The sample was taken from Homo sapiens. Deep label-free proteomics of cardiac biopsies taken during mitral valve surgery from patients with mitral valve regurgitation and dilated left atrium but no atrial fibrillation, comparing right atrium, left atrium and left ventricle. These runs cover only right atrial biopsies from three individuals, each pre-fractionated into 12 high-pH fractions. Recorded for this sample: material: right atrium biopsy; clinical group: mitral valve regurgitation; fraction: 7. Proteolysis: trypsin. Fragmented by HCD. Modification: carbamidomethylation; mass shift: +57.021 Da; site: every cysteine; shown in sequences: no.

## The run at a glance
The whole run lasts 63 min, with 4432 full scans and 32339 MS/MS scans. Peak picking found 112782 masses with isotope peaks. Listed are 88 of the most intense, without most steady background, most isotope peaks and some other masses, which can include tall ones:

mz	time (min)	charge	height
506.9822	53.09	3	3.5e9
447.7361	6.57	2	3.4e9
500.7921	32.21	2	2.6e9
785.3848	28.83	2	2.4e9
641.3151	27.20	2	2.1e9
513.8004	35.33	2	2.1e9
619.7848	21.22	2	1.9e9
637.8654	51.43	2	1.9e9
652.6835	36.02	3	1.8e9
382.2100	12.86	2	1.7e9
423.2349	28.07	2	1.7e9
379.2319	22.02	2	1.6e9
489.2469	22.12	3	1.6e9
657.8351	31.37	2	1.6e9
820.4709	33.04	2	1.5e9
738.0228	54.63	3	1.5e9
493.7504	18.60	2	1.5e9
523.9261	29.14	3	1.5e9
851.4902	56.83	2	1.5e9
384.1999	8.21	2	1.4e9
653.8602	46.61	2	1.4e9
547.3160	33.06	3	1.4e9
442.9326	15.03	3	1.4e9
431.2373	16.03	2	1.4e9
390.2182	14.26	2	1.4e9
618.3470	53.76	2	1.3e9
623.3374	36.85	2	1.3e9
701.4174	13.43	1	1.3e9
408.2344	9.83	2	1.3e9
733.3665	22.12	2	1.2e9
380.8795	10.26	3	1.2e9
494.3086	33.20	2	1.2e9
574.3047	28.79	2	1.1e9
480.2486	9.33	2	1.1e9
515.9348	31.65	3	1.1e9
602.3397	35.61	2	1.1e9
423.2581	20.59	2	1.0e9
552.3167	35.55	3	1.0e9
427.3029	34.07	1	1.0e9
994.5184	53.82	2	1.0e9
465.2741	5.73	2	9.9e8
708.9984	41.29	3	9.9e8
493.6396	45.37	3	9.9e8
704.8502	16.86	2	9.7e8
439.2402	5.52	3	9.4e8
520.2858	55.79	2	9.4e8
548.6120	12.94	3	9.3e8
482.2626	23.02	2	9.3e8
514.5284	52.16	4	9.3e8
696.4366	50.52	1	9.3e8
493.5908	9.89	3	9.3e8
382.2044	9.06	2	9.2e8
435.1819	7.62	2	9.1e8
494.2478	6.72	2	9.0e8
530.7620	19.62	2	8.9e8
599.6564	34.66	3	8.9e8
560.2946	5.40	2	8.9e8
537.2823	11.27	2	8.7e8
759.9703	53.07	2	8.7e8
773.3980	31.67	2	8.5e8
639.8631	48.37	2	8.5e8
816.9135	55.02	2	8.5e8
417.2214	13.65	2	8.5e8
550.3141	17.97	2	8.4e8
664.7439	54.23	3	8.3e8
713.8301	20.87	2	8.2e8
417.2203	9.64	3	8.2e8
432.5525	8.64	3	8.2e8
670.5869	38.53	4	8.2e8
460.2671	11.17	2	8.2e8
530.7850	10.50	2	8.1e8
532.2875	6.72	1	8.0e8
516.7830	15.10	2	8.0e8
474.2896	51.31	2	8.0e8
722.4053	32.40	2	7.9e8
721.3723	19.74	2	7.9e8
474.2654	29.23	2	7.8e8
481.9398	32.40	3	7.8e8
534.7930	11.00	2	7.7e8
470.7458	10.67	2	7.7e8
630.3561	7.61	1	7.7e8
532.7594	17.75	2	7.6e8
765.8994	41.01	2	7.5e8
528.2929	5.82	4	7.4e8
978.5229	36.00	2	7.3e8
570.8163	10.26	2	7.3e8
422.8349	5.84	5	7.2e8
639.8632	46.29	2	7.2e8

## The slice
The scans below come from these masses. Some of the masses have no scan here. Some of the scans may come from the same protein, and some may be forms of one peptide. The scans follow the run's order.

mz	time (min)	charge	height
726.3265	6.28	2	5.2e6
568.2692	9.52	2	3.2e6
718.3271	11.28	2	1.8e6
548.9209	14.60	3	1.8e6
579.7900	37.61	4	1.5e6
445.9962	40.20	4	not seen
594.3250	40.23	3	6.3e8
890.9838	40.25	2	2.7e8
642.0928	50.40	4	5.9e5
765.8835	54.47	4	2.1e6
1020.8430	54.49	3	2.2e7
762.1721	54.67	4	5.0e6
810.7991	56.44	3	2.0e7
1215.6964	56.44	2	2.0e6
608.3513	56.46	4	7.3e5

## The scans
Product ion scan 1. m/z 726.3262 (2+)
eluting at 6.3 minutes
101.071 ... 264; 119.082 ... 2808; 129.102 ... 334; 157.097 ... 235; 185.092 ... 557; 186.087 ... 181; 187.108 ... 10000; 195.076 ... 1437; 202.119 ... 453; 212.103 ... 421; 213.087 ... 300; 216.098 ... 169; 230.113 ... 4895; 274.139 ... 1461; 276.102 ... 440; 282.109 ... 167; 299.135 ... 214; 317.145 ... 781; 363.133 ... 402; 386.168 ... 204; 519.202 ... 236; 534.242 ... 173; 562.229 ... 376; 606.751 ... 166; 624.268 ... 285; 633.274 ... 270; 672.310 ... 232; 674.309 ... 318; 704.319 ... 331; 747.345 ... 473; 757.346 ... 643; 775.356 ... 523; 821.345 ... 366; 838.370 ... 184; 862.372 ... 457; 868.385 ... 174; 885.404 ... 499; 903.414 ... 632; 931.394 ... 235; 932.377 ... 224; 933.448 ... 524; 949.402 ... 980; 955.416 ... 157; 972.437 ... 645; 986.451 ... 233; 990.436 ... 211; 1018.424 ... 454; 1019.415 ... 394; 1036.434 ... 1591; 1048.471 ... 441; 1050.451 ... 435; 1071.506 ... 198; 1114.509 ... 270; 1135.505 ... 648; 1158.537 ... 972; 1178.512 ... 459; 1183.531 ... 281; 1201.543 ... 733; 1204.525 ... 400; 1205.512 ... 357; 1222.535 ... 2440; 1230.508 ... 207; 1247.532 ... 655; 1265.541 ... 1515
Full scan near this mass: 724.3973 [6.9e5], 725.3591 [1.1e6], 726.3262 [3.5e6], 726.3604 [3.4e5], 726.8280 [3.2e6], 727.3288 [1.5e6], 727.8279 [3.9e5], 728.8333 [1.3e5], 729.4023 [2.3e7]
Peaks accounted for:
y2 +PA 187.11
y3 +S 274.14
y9 933.45
y10 +D 1048.47
y11 +S 1135.51
y12 +S 1222.54
b2 +TQ 230.11
b3 +S 317.15
b5 +SD 519.20
b7 +GK 704.32
b8 +A 775.36
b9 +Q 903.41
b10 +M[+15.9949] 1050.45
b11 +Q 1178.51
b12 +S 1265.54
b12++ 633.27
y11-CH4SO 1071.51
y12-CH4SO 1158.54
y12-H2O 1204.53
y12-NH3 1205.51
b2-H2O 212.10
b2-NH3 213.09
b3-H2O 299.14
b4-H2O 386.17
b8-H2O 757.35
b9-H2O 885.40
b10-CH4SO 986.45
b11-CH4SO 1114.51
b12-CH4SO 1201.54
b12-H2O 1247.53
b12-H2O++ 624.27
a2 202.12
internal-SP-CO 157.10
internal-SP 185.09
internal-QS 216.10
internal-QM[+15.9949] 276.10
internal-M[+15.9949]QS 363.13
imm. Q 101.07
Candidates:
1) TQSSDGKAQM[+15.9949]QSPA 99%
Protein: Plasma kallikrein (KLKB1, P03952)

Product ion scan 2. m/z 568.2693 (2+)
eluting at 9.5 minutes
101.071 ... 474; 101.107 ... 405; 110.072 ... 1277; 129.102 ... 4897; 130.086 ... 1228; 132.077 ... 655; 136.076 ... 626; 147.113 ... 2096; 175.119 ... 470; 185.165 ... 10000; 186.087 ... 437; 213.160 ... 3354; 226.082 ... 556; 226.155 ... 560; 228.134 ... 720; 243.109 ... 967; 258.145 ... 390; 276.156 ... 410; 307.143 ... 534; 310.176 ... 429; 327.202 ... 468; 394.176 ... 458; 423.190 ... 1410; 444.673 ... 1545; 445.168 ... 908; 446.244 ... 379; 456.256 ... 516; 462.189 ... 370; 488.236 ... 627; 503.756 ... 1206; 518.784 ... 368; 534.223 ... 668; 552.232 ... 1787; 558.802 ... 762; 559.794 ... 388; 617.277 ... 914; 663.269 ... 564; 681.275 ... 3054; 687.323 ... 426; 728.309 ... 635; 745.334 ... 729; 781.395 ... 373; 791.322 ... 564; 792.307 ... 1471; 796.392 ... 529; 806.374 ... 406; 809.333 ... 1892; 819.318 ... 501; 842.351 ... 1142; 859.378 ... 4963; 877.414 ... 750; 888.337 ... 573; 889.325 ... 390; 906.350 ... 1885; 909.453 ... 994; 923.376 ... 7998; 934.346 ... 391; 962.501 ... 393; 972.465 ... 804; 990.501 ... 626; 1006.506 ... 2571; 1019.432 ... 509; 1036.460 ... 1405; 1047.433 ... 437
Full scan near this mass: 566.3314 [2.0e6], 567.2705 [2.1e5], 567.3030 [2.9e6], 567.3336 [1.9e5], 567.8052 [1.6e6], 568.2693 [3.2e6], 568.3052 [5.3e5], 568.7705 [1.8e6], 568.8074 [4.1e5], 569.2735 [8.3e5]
Peaks accounted for:
y1 +K 147.11
y2 +E 276.16
y3 +M[+15.9949] 423.19
y4 +E 552.23
y5 +E 681.28
y6 +Q 809.33
y7 +N 923.38
y7++ 462.19
y8 +L 1036.46
b2 +VL 213.16
b3 +N 327.20
y1-H2O 129.10
y1-NH3 130.09
y2-H2O 258.15
y4-CH4SO 488.24
y4-H2O 534.22
y5-CH4SO 617.28
y5-H2O 663.27
y6-CH4SO 745.33
y6-H2O 791.32
y6-NH3 792.31
y7-CH4SO 859.38
y7-NH3 906.35
y8-CH4SO 972.47
y8-NH3 1019.43
b3-NH3 310.18
a2 185.17
internal-LN 228.13
internal-NQ 243.11
imm. Q 101.07
imm. K 101.11
Candidates:
1) VLNQEEM[+15.9949]EK 99%
Protein: Caspase recruitment domain-containing protein 16 (CARD16, Q5EG05)

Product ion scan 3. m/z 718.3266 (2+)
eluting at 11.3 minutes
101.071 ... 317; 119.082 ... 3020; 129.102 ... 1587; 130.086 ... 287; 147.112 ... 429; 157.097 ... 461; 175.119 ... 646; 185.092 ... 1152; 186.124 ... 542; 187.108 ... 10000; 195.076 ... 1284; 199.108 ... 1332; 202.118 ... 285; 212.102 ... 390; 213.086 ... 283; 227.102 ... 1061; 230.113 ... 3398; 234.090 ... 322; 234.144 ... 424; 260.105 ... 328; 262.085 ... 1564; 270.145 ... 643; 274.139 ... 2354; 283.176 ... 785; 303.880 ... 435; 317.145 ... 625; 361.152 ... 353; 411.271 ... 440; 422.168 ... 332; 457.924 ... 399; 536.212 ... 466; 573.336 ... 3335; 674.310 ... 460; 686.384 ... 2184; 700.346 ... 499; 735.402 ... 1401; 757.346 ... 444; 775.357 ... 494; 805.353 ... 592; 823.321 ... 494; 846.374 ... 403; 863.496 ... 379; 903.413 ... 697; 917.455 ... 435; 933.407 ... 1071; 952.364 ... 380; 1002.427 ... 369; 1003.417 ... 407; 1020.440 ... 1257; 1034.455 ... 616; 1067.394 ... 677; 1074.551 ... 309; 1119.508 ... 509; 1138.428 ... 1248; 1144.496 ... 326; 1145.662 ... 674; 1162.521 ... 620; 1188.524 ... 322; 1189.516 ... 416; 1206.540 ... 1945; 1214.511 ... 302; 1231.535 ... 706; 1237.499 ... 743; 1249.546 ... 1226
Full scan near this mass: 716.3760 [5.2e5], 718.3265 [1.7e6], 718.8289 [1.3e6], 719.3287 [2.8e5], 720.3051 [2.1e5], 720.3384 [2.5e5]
Compared with scan 1, this peptide measures about 16.00 Da lighter. The peaks in common include scan 1's b2, b3, b8, b9, y2 and y3. Shifted by that mass: that scan's b10 to 1034.46, b11 to 1162.52, b12 to 1249.55, y9 to 917.46, y11 to 1119.51.
Peaks accounted for:
y2 +PA 187.11
y3 +S 274.14
y9 917.46
y11 +SD 1119.51
y12 +S 1206.54
b2 +TQ 230.11
b3 +S 317.15
b8 775.36
b9 +Q 903.41
b10 +M 1034.46
b11 +Q 1162.52
b12 +S 1249.55
y12-H2O 1188.52
y12-NH3 1189.52
b2-H2O 212.10
b2-NH3 213.09
b8-H2O 757.35
b11-H2O 1144.50
b12-H2O 1231.54
a2 202.12
internal-SP-CO 157.10
internal-SP 185.09
internal-GK 186.12
internal-QM 260.11
imm. Q 101.07
Candidates:
1) TQSSDGKAQMQSPA 99%
Protein: Plasma kallikrein (KLKB1, P03952)

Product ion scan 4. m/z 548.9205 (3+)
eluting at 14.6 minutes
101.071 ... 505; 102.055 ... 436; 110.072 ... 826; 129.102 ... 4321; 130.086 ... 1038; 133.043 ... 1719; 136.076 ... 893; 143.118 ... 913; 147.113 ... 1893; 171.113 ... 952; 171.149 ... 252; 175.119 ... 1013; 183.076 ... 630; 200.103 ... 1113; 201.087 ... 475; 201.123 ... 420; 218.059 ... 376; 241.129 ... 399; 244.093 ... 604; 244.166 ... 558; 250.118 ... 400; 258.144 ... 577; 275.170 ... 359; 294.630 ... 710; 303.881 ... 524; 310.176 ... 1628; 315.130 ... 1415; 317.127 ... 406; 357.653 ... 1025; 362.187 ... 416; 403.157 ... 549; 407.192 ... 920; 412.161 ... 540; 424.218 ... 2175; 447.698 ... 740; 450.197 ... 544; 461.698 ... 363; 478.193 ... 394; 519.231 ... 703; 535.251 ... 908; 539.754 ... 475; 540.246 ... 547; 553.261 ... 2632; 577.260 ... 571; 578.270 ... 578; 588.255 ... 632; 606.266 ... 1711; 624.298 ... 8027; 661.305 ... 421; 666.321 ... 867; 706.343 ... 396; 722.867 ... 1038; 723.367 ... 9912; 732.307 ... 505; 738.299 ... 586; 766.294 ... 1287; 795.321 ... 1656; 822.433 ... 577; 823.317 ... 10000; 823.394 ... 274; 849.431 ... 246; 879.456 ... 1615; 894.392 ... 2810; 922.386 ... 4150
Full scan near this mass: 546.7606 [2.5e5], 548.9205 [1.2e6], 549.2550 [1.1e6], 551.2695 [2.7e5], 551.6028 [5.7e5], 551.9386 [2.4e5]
Peaks accounted for:
y1 +K 147.11
y2 +Y 310.18
y3 +N 424.22
y4 +E 553.26
y5 +A 624.30
y6 +V 723.37
y6++ 362.19
y7 +V 822.43
y8 +G 879.46
b4 519.23
b5 +S 606.27
b6 +C 766.29
b7 +G 823.32
b7++ 412.16
b8 +V 922.39
b8++ 461.70
y1-H2O 129.10
y1-NH3 130.09
y3-NH3 407.19
y4-H2O 535.25
y6-NH3 706.34
b2-NH3 241.13
b5-H2O 588.26
b5-H2O++ 294.63
b7-H2O++ 403.16
a5 578.27
a6 738.30
a7 795.32
a8 894.39
internal-VA-CO 143.12
internal-VA 171.11
internal-AE-H2O 183.08
internal-AE 201.09
internal-CG 218.06
internal-EN 244.09
internal-AEN 315.13
internal-CGV 317.13
internal-AENY 478.19
imm. E 102.06
imm. C(cam) 133.04
imm. Y 136.08
Candidates:
1) TRCTSCGVVAENYK 99%
Protein: NAD-dependent protein deacylase sirtuin-5, mitochondrial (SIRT5, Q9NXA8)

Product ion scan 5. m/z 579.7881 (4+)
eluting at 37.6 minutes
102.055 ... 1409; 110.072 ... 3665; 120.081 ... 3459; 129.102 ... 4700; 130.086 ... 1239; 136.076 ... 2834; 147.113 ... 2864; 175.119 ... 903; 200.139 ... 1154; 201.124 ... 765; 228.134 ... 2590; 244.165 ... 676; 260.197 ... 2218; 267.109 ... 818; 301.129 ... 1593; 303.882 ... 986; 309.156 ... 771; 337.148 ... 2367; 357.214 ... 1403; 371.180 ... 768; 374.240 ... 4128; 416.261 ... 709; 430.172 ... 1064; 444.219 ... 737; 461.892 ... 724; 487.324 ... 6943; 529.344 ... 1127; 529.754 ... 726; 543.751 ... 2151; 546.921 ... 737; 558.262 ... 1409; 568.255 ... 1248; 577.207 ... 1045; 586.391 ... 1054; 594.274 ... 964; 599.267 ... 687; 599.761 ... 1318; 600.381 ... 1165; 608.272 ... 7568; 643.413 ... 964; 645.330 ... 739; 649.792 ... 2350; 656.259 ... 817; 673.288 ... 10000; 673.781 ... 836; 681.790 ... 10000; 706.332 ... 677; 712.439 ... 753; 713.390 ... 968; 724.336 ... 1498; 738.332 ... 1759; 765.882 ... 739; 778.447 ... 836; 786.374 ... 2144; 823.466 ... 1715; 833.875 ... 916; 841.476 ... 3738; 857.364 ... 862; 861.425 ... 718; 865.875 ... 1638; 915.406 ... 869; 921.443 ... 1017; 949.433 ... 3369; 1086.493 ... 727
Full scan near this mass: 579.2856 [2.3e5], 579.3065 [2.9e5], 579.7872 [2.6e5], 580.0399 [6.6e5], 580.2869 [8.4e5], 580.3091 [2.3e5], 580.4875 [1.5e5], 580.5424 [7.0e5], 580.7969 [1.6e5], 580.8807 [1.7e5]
Peaks accounted for:
y1 +K 147.11
y2 +L 260.20
y3 +N 374.24
y4 +I 487.32
y4++ 244.17
y5 +V 586.39
y6 +G 643.41
y7 +S[-18.0106] 712.44
y8 +E 841.48
y13++ 765.88
b4 444.22
b5 +N 558.26
b6 +D 673.29
b6++ 337.15
b7 +L 786.37
b8 +Y 949.43
b9 +H 1086.49
b9++ 543.75
b10++ +E 608.27
b11++ +M[+15.9949] 681.79
b12++ +I 738.33
b15++ +ES[-18.0106]G 865.88
b16++ +V 915.41
y1-H2O 129.10
y1-NH3 130.09
y3-NH3 357.21
y8-H2O 823.47
b6-NH3 656.26
b10-H2O++ 599.27
b10-NH3++ 599.76
b15-NH3++ 857.36
a8 921.44
internal-IN-CO 200.14
internal-IN 228.13
internal-HE 267.11
internal-YH 301.13
internal-YHE 430.17
internal-YHEM[+15.9949] 577.21
imm. E 102.06
imm. H 110.07
imm. Y 136.08
Candidates:
1) TREGNDLYHEM[+15.9949]IES[-18.0106]GVINLK 85%
Protein: ATP synthase F(1) complex subunit beta, mitochondrial (ATP5F1B, P06576)

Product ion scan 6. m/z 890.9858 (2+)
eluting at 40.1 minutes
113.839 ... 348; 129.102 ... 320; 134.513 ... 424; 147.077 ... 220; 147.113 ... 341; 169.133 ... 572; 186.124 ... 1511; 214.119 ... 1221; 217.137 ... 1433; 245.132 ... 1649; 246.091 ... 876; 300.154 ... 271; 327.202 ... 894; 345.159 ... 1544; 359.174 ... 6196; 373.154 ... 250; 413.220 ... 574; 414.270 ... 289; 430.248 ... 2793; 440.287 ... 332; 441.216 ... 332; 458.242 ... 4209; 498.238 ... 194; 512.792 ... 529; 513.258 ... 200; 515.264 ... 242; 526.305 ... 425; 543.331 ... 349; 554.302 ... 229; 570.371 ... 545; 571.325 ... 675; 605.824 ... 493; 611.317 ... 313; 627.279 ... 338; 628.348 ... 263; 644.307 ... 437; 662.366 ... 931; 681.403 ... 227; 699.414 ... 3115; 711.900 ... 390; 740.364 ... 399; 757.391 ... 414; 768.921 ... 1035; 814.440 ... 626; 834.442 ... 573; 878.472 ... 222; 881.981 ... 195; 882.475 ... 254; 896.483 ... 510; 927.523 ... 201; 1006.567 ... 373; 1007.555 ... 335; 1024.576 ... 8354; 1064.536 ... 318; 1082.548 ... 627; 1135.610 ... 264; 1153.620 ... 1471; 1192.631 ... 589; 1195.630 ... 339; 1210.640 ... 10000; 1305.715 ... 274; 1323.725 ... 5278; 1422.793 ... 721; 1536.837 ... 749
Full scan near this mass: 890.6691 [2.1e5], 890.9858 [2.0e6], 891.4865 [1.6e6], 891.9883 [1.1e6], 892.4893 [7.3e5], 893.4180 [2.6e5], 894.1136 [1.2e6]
Peaks accounted for:
y1 +K 147.11
y4 +GPI 414.27
y5 +R 570.37
y6 +E 699.41
y7 +D 814.44
y8 +I 927.52
y9 +P 1024.58
y9++ 512.79
y10 +E 1153.62
y11 +G 1210.64
y11++ 605.82
y12 +I 1323.73
y12++ 662.37
y13 +V 1422.79
y13++ 711.90
y14 +N 1536.84
y14++ 768.92
y15++ +M 834.44
b2 +IM 245.13
b3 +N 359.17
b4 +V 458.24
b5 +I 571.33
b6 +G 628.35
b7 +E 757.39
b10 +PID 1082.55
y1-H2O 129.10
y6-H2O 681.40
y9-H2O 1006.57
y9-NH3 1007.56
y10-H2O 1135.61
y11-H2O 1192.63
y12-H2O 1305.72
b4-NH3 441.22
b5-NH3 554.30
b6-NH3 611.32
b7-NH3 740.36
b10-H2O 1064.54
a2 217.14
a4 430.25
a5 543.33
parent-H2O++ 881.98
parent-NH3++ 882.48
internal-NV-CO 186.12
internal-NV 214.12
internal-MN 246.09
internal-IGE 300.15
internal-NVI 327.20
internal-MNV 345.16
Candidates:
1) IMNVIGEPIDERGPIK 99%
Protein: ATP synthase F(1) complex subunit beta, mitochondrial (ATP5F1B, P06576)

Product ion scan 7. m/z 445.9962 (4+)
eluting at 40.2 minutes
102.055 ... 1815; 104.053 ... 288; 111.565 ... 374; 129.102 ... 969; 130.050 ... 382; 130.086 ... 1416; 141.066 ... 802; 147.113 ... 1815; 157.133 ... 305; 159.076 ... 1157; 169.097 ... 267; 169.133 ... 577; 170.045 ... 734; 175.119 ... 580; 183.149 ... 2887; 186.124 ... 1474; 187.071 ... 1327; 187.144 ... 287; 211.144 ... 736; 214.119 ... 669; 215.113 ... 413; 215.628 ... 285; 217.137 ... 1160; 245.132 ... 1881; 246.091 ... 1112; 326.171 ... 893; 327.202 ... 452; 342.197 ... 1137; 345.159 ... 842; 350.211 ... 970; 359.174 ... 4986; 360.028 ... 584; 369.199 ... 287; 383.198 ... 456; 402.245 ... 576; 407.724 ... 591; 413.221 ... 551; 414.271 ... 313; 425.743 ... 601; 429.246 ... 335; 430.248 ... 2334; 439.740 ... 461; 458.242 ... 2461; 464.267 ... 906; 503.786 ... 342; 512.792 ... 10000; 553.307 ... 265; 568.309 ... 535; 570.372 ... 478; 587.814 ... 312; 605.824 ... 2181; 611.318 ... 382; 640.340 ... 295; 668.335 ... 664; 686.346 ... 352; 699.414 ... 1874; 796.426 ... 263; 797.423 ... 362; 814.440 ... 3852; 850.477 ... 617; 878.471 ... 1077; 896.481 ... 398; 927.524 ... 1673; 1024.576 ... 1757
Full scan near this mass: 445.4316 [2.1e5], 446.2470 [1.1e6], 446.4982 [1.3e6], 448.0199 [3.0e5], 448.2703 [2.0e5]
Same neutral mass as scan 6, at another charge and at about the same time. Shared peaks include that scan's y4, y5, y6, y7, y8, y9, y9++ and y11++.
Peaks accounted for:
y1 +K 147.11
y4 +GPI 414.27
y5 +R 570.37
y6 +E 699.41
y6++ 350.21
y7 +D 814.44
y7++ 407.72
y8 +I 927.52
y8++ 464.27
y9 +P 1024.58
y9++ 512.79
y9+++ 342.20
y11++ +GE 605.82
b2 +IM 245.13
b3 +N 359.17
b4 +V 458.24
y1-H2O 129.10
y1-NH3 130.09
y7-H2O 796.43
y9-H2O++ 503.79
y10-H2O++ 568.31
b6-NH3 611.32
a2 217.14
a4 430.25
internal-GE-CO 159.08
internal-PI-CO 183.15
internal-NV-CO 186.12
internal-GE 187.07
internal-PI 211.14
internal-NV 214.12
internal-MN 246.09
internal-PID 326.17
internal-NVI 327.20
internal-MNV 345.16
internal-PIDERG 668.34
imm. E 102.06
imm. M 104.05
Candidates:
1) IMNVIGEPIDERGPIK 99%
Protein: ATP synthase F(1) complex subunit beta, mitochondrial (ATP5F1B, P06576)

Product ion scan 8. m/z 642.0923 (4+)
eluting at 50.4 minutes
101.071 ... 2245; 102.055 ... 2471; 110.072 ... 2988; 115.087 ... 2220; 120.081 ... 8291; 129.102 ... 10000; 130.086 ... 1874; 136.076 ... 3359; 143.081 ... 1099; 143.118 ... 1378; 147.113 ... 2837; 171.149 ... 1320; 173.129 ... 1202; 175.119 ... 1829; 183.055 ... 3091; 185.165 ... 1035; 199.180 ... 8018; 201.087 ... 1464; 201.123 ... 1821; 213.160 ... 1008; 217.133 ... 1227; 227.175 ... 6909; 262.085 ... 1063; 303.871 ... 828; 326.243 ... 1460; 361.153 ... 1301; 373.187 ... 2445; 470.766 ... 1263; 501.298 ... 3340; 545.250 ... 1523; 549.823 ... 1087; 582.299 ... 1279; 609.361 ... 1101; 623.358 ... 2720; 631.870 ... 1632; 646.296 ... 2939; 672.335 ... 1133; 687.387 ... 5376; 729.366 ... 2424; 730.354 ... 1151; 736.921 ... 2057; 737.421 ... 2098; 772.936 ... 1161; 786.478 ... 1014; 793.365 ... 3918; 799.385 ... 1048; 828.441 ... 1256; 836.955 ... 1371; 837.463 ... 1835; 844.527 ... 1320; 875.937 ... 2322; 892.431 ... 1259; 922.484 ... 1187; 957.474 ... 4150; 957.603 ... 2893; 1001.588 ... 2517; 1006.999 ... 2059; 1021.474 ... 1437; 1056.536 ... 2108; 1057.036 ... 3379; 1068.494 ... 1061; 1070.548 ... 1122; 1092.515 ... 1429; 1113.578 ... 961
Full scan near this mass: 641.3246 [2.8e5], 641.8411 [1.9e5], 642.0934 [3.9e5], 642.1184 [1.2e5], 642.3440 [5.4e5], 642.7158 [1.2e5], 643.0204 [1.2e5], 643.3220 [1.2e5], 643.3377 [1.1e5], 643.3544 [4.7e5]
Peaks accounted for:
y1 +K 147.11
y5 545.25
y6 +T 646.30
y7 +F 793.37
y8 +V 892.43
y9 +E 1021.47
y10 +A 1092.52
b8 1001.59
b8++ 501.30
b9++ +P 549.82
b10++ +F 623.36
b11++ +Q 687.39
b12++ +V 736.92
b14++ +AE 836.96
y1-H2O 129.10
y1-NH3 130.09
y6-CH4SO 582.30
y7-CH4SO 729.37
y9-CH4SO 957.47
b14-NH3++ 828.44
internal-QPF 373.19
internal-PFQVAE 672.34
imm. Q 101.07
imm. E 102.06
imm. H 110.07
imm. F 120.08
b12++ isotope 737.42
b14++ isotope 837.46
Candidates:
1) KIQRFLSQPFQVAEVFTGHM[+15.9949]GK at M+1 95%
Protein: ATP synthase F(1) complex subunit beta, mitochondrial (ATP5F1B, P06576)

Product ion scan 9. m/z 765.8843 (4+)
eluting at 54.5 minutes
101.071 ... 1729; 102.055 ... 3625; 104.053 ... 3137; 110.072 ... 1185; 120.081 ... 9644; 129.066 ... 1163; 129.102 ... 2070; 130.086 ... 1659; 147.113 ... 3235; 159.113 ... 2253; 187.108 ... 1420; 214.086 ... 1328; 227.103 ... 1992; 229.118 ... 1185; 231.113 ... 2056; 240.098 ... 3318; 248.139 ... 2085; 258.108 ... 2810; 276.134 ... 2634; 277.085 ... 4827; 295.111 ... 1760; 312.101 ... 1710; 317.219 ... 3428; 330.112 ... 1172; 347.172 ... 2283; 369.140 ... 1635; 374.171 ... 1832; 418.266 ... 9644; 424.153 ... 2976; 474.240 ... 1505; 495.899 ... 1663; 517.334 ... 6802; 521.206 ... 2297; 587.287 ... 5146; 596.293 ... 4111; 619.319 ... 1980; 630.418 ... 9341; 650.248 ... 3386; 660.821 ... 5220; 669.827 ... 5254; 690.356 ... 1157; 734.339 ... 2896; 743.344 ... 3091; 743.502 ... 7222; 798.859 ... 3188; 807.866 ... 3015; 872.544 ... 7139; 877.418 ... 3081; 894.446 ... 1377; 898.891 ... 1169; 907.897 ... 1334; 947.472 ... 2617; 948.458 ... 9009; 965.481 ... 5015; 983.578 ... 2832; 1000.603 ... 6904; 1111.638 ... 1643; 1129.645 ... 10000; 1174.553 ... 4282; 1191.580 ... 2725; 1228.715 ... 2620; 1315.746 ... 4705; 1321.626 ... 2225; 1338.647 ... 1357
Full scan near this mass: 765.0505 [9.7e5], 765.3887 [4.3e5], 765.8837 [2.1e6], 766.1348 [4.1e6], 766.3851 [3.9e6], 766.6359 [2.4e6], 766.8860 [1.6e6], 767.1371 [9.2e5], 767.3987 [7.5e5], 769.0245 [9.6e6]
Peaks accounted for:
y1 +K 147.11
y3 +GI 317.22
y3++ 159.11
y4 +T 418.27
y5 +V 517.33
y6 +L 630.42
y7 +I 743.50
y8 +E 872.54
y9 +Q 1000.60
y10 +E 1129.65
y11 +V 1228.72
y12 +S 1315.75
b2 +QF 276.13
b3 +A 347.17
b8 894.45
b9 +A 965.48
b11 +PE 1191.58
b11++ 596.29
b12 +F 1338.65
b12++ 669.83
b13++ +M[+15.9949] 743.34
b14++ +E 807.87
y1-H2O 129.10
y1-NH3 130.09
y9-NH3 983.58
y10-H2O 1111.64
b8-NH3 877.42
b9-H2O 947.47
b9-NH3 948.46
b9-H2O++ 474.24
b11-NH3 1174.55
b11-H2O++ 587.29
b12-NH3 1321.63
b12-H2O++ 660.82
b13-H2O++ 734.34
b14-H2O++ 798.86
b16-H2O++ 907.90
a1 101.07
a2 248.14
internal-SV 187.11
internal-PE 227.10
internal-VE 229.12
internal-EQ-H2O 240.10
internal-EQ 258.11
internal-M[+15.9949]E 277.09
internal-FM[+15.9949] 295.11
internal-PEF 374.17
internal-EFM[+15.9949] 424.15
internal-PEFM[+15.9949] 521.21
internal-PIHAEA 619.32
internal-PEFM[+15.9949]E 650.25
imm. E 102.06
imm. M 104.05
imm. H 110.07
imm. F 120.08
Candidates:
1) QFAPIHAEAPEFM[+15.9949]EMSVEQEILVTGIK 95%
Protein: ATP synthase F(1) complex subunit beta, mitochondrial (ATP5F1B, P06576)

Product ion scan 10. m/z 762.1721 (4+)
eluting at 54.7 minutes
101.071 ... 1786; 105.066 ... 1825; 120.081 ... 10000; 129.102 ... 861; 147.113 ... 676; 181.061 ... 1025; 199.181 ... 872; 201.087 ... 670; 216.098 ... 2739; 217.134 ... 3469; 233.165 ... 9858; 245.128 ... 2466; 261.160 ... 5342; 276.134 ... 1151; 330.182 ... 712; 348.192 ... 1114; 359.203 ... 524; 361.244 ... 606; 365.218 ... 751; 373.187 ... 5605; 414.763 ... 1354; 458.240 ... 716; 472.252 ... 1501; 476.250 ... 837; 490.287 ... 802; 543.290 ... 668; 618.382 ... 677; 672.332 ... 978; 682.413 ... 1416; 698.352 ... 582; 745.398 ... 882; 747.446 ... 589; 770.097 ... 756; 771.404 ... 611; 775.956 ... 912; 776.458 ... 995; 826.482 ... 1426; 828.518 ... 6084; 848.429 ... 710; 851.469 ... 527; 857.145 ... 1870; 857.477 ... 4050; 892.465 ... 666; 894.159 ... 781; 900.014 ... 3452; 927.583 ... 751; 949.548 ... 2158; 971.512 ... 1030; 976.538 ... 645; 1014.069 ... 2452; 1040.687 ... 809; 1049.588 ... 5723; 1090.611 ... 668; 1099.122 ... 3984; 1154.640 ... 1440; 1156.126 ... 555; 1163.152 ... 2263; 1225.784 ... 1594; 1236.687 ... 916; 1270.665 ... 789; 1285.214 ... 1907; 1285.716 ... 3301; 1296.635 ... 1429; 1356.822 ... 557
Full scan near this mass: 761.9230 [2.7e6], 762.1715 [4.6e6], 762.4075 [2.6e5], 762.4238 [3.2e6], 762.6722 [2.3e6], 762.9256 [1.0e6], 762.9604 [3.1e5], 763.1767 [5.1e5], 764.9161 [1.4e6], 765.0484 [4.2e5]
Peaks accounted for:
y1 +K 147.11
y3 +TI 361.24
y4 +E 490.29
y5 +K 618.38
y7 +PL 828.52
y7++ 414.76
y8 +V 927.58
y11 +GKL 1225.78
y12 +M 1356.82
y13++ +H 747.45
y14++ +G 775.96
y15++ +T 826.48
y16++ +F 900.01
y17++ +V 949.55
y18++ +E 1014.07
y19++ +A 1049.59
y20++ +V 1099.12
y21++ +Q 1163.15
y22++ +F 1236.69
y23++ +P 1285.21
y23+++ 857.15
b2 +FL 261.16
b3 +S 348.19
b4 +Q 476.25
b7 +PFQ 848.43
y1-H2O 129.10
y20-NH3++ 1090.61
y21-NH3++ 1154.64
b3-H2O 330.18
b4-H2O 458.24
a2 233.17
internal-AE 201.09
internal-SQ 216.10
internal-PF-CO 217.13
internal-PF 245.13
internal-FQ 276.13
internal-QPF 373.19
internal-PFQV 472.25
internal-PFQVA 543.29
internal-PFQVAE 672.33
internal-PLKETI 682.41
imm. Q 101.07
imm. F 120.08
y14++ isotope 776.46
y23+++ isotope 857.48
y23++ isotope 1285.72
Candidates:
1) FLSQPFQVAEVFTGHMGKLVPLKETIK at M+1 99%
Protein: ATP synthase F(1) complex subunit beta, mitochondrial (ATP5F1B, P06576)

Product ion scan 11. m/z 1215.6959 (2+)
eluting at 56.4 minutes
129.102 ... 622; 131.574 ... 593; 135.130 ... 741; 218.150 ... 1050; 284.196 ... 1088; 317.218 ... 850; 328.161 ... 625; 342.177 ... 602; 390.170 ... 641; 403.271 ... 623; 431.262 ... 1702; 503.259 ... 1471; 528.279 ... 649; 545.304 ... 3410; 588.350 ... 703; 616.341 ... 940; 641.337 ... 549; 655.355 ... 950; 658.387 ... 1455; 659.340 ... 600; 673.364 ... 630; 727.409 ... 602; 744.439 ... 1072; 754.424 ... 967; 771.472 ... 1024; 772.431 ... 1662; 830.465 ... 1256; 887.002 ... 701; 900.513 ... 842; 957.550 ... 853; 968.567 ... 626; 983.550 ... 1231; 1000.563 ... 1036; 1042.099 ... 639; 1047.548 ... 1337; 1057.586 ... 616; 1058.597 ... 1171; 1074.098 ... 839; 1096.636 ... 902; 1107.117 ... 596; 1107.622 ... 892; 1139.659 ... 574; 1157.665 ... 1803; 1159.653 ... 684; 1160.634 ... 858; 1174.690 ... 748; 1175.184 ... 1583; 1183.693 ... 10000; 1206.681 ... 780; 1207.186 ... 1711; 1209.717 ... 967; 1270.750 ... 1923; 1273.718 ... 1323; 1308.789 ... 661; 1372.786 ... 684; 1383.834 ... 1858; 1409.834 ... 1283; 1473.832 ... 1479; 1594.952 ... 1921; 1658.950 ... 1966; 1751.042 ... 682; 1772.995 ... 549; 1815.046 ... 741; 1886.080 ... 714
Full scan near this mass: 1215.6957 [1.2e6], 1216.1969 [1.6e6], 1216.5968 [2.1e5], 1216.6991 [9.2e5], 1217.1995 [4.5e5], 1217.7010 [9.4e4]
Peaks accounted for:
y2 +AK 218.15
y3 +V 317.22
y6 +INN 658.39
y7 +L 771.47
y8 +E 900.51
y9 +M[+15.9949] 1047.55
y10 +I 1160.63
y11 +L 1273.72
y12 +V 1372.79
y13 +T 1473.83
y15 +GK 1658.95
y17 +GV 1815.05
y21++ 1074.10
b3 +IGL 284.20
b4 +F 431.26
b6 +GG 545.30
b7 +A 616.34
b8 +G 673.36
b9 +V 772.43
b11 +GK 957.55
b12 +T 1058.60
b13 +V 1157.67
b14 +L 1270.75
b15 +I 1383.83
b17++ +M[+15.9949]E 830.47
b18 +L 1773.00
b18++ 887.00
b19 +I 1886.08
b20++ +N 1000.56
b21++ +N 1057.59
b22++ +V 1107.12
y1-H2O 129.10
y5-NH3 528.28
y9-CH4SO 983.55
y10-CH4SO 1096.64
y11-CH4SO 1209.72
y12-CH4SO 1308.79
y13-CH4SO 1409.83
y15-CH4SO 1594.95
y17-CH4SO 1751.04
y21-CH4SO++ 1042.10
b8-H2O 655.36
b9-H2O 754.42
b13-H2O 1139.66
a4 403.27
a7 588.35
a9 744.44
parent-CH4SO++ 1183.69
parent-H2O++ 1206.68
parent-NH3++ 1207.19
internal-NNV 328.16
internal-INN 342.18
internal-IM[+15.9949]E 390.17
b22++ isotope 1107.62
Candidates:
1) IGLFGGAGVGKTVLIM[+15.9949]ELINNVAK 99%
Protein: ATP synthase F(1) complex subunit beta, mitochondrial (ATP5F1B, P06576)

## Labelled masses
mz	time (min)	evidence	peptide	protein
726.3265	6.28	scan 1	TQSSDGKAQM[+15.9949]QSPA	KLKB1
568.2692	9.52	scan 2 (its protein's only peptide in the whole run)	VLNQEEM[+15.9949]EK	CARD16 (rests on one peptide)
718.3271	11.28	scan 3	TQSSDGKAQMQSPA	KLKB1
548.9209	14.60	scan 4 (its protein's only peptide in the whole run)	TRCTSCGVVAENYK	SIRT5 (rests on one peptide)
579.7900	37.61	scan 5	TREGNDLYHEM[+15.9949]IES[-18.0106]GVINLK	ATP5F1B
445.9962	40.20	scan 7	IMNVIGEPIDERGPIK	ATP5F1B
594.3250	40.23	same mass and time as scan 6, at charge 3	IMNVIGEPIDERGPIK	ATP5F1B
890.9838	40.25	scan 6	IMNVIGEPIDERGPIK	ATP5F1B
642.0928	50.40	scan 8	KIQRFLSQPFQVAEVFTGHM[+15.9949]GK at M+1	ATP5F1B
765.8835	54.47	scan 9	QFAPIHAEAPEFM[+15.9949]EMSVEQEILVTGIK	ATP5F1B
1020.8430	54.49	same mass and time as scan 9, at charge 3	QFAPIHAEAPEFM[+15.9949]EMSVEQEILVTGIK	ATP5F1B
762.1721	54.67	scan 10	FLSQPFQVAEVFTGHMGKLVPLKETIK at M+1	ATP5F1B
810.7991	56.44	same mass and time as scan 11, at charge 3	IGLFGGAGVGKTVLIM[+15.9949]ELINNVAK	ATP5F1B
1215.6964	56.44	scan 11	IGLFGGAGVGKTVLIM[+15.9949]ELINNVAK	ATP5F1B
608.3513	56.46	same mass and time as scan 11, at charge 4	IGLFGGAGVGKTVLIM[+15.9949]ELINNVAK	ATP5F1B

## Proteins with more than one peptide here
- Scans 5, 6, 7, 8, 9, 10 and 11: 6 peptides of ATP synthase F(1) complex subunit beta, mitochondrial (ATP5F1B, P06576). These scans cover residues 144-159, 162-188, 202-225, 240-259 and 459-489 of its 529 residues.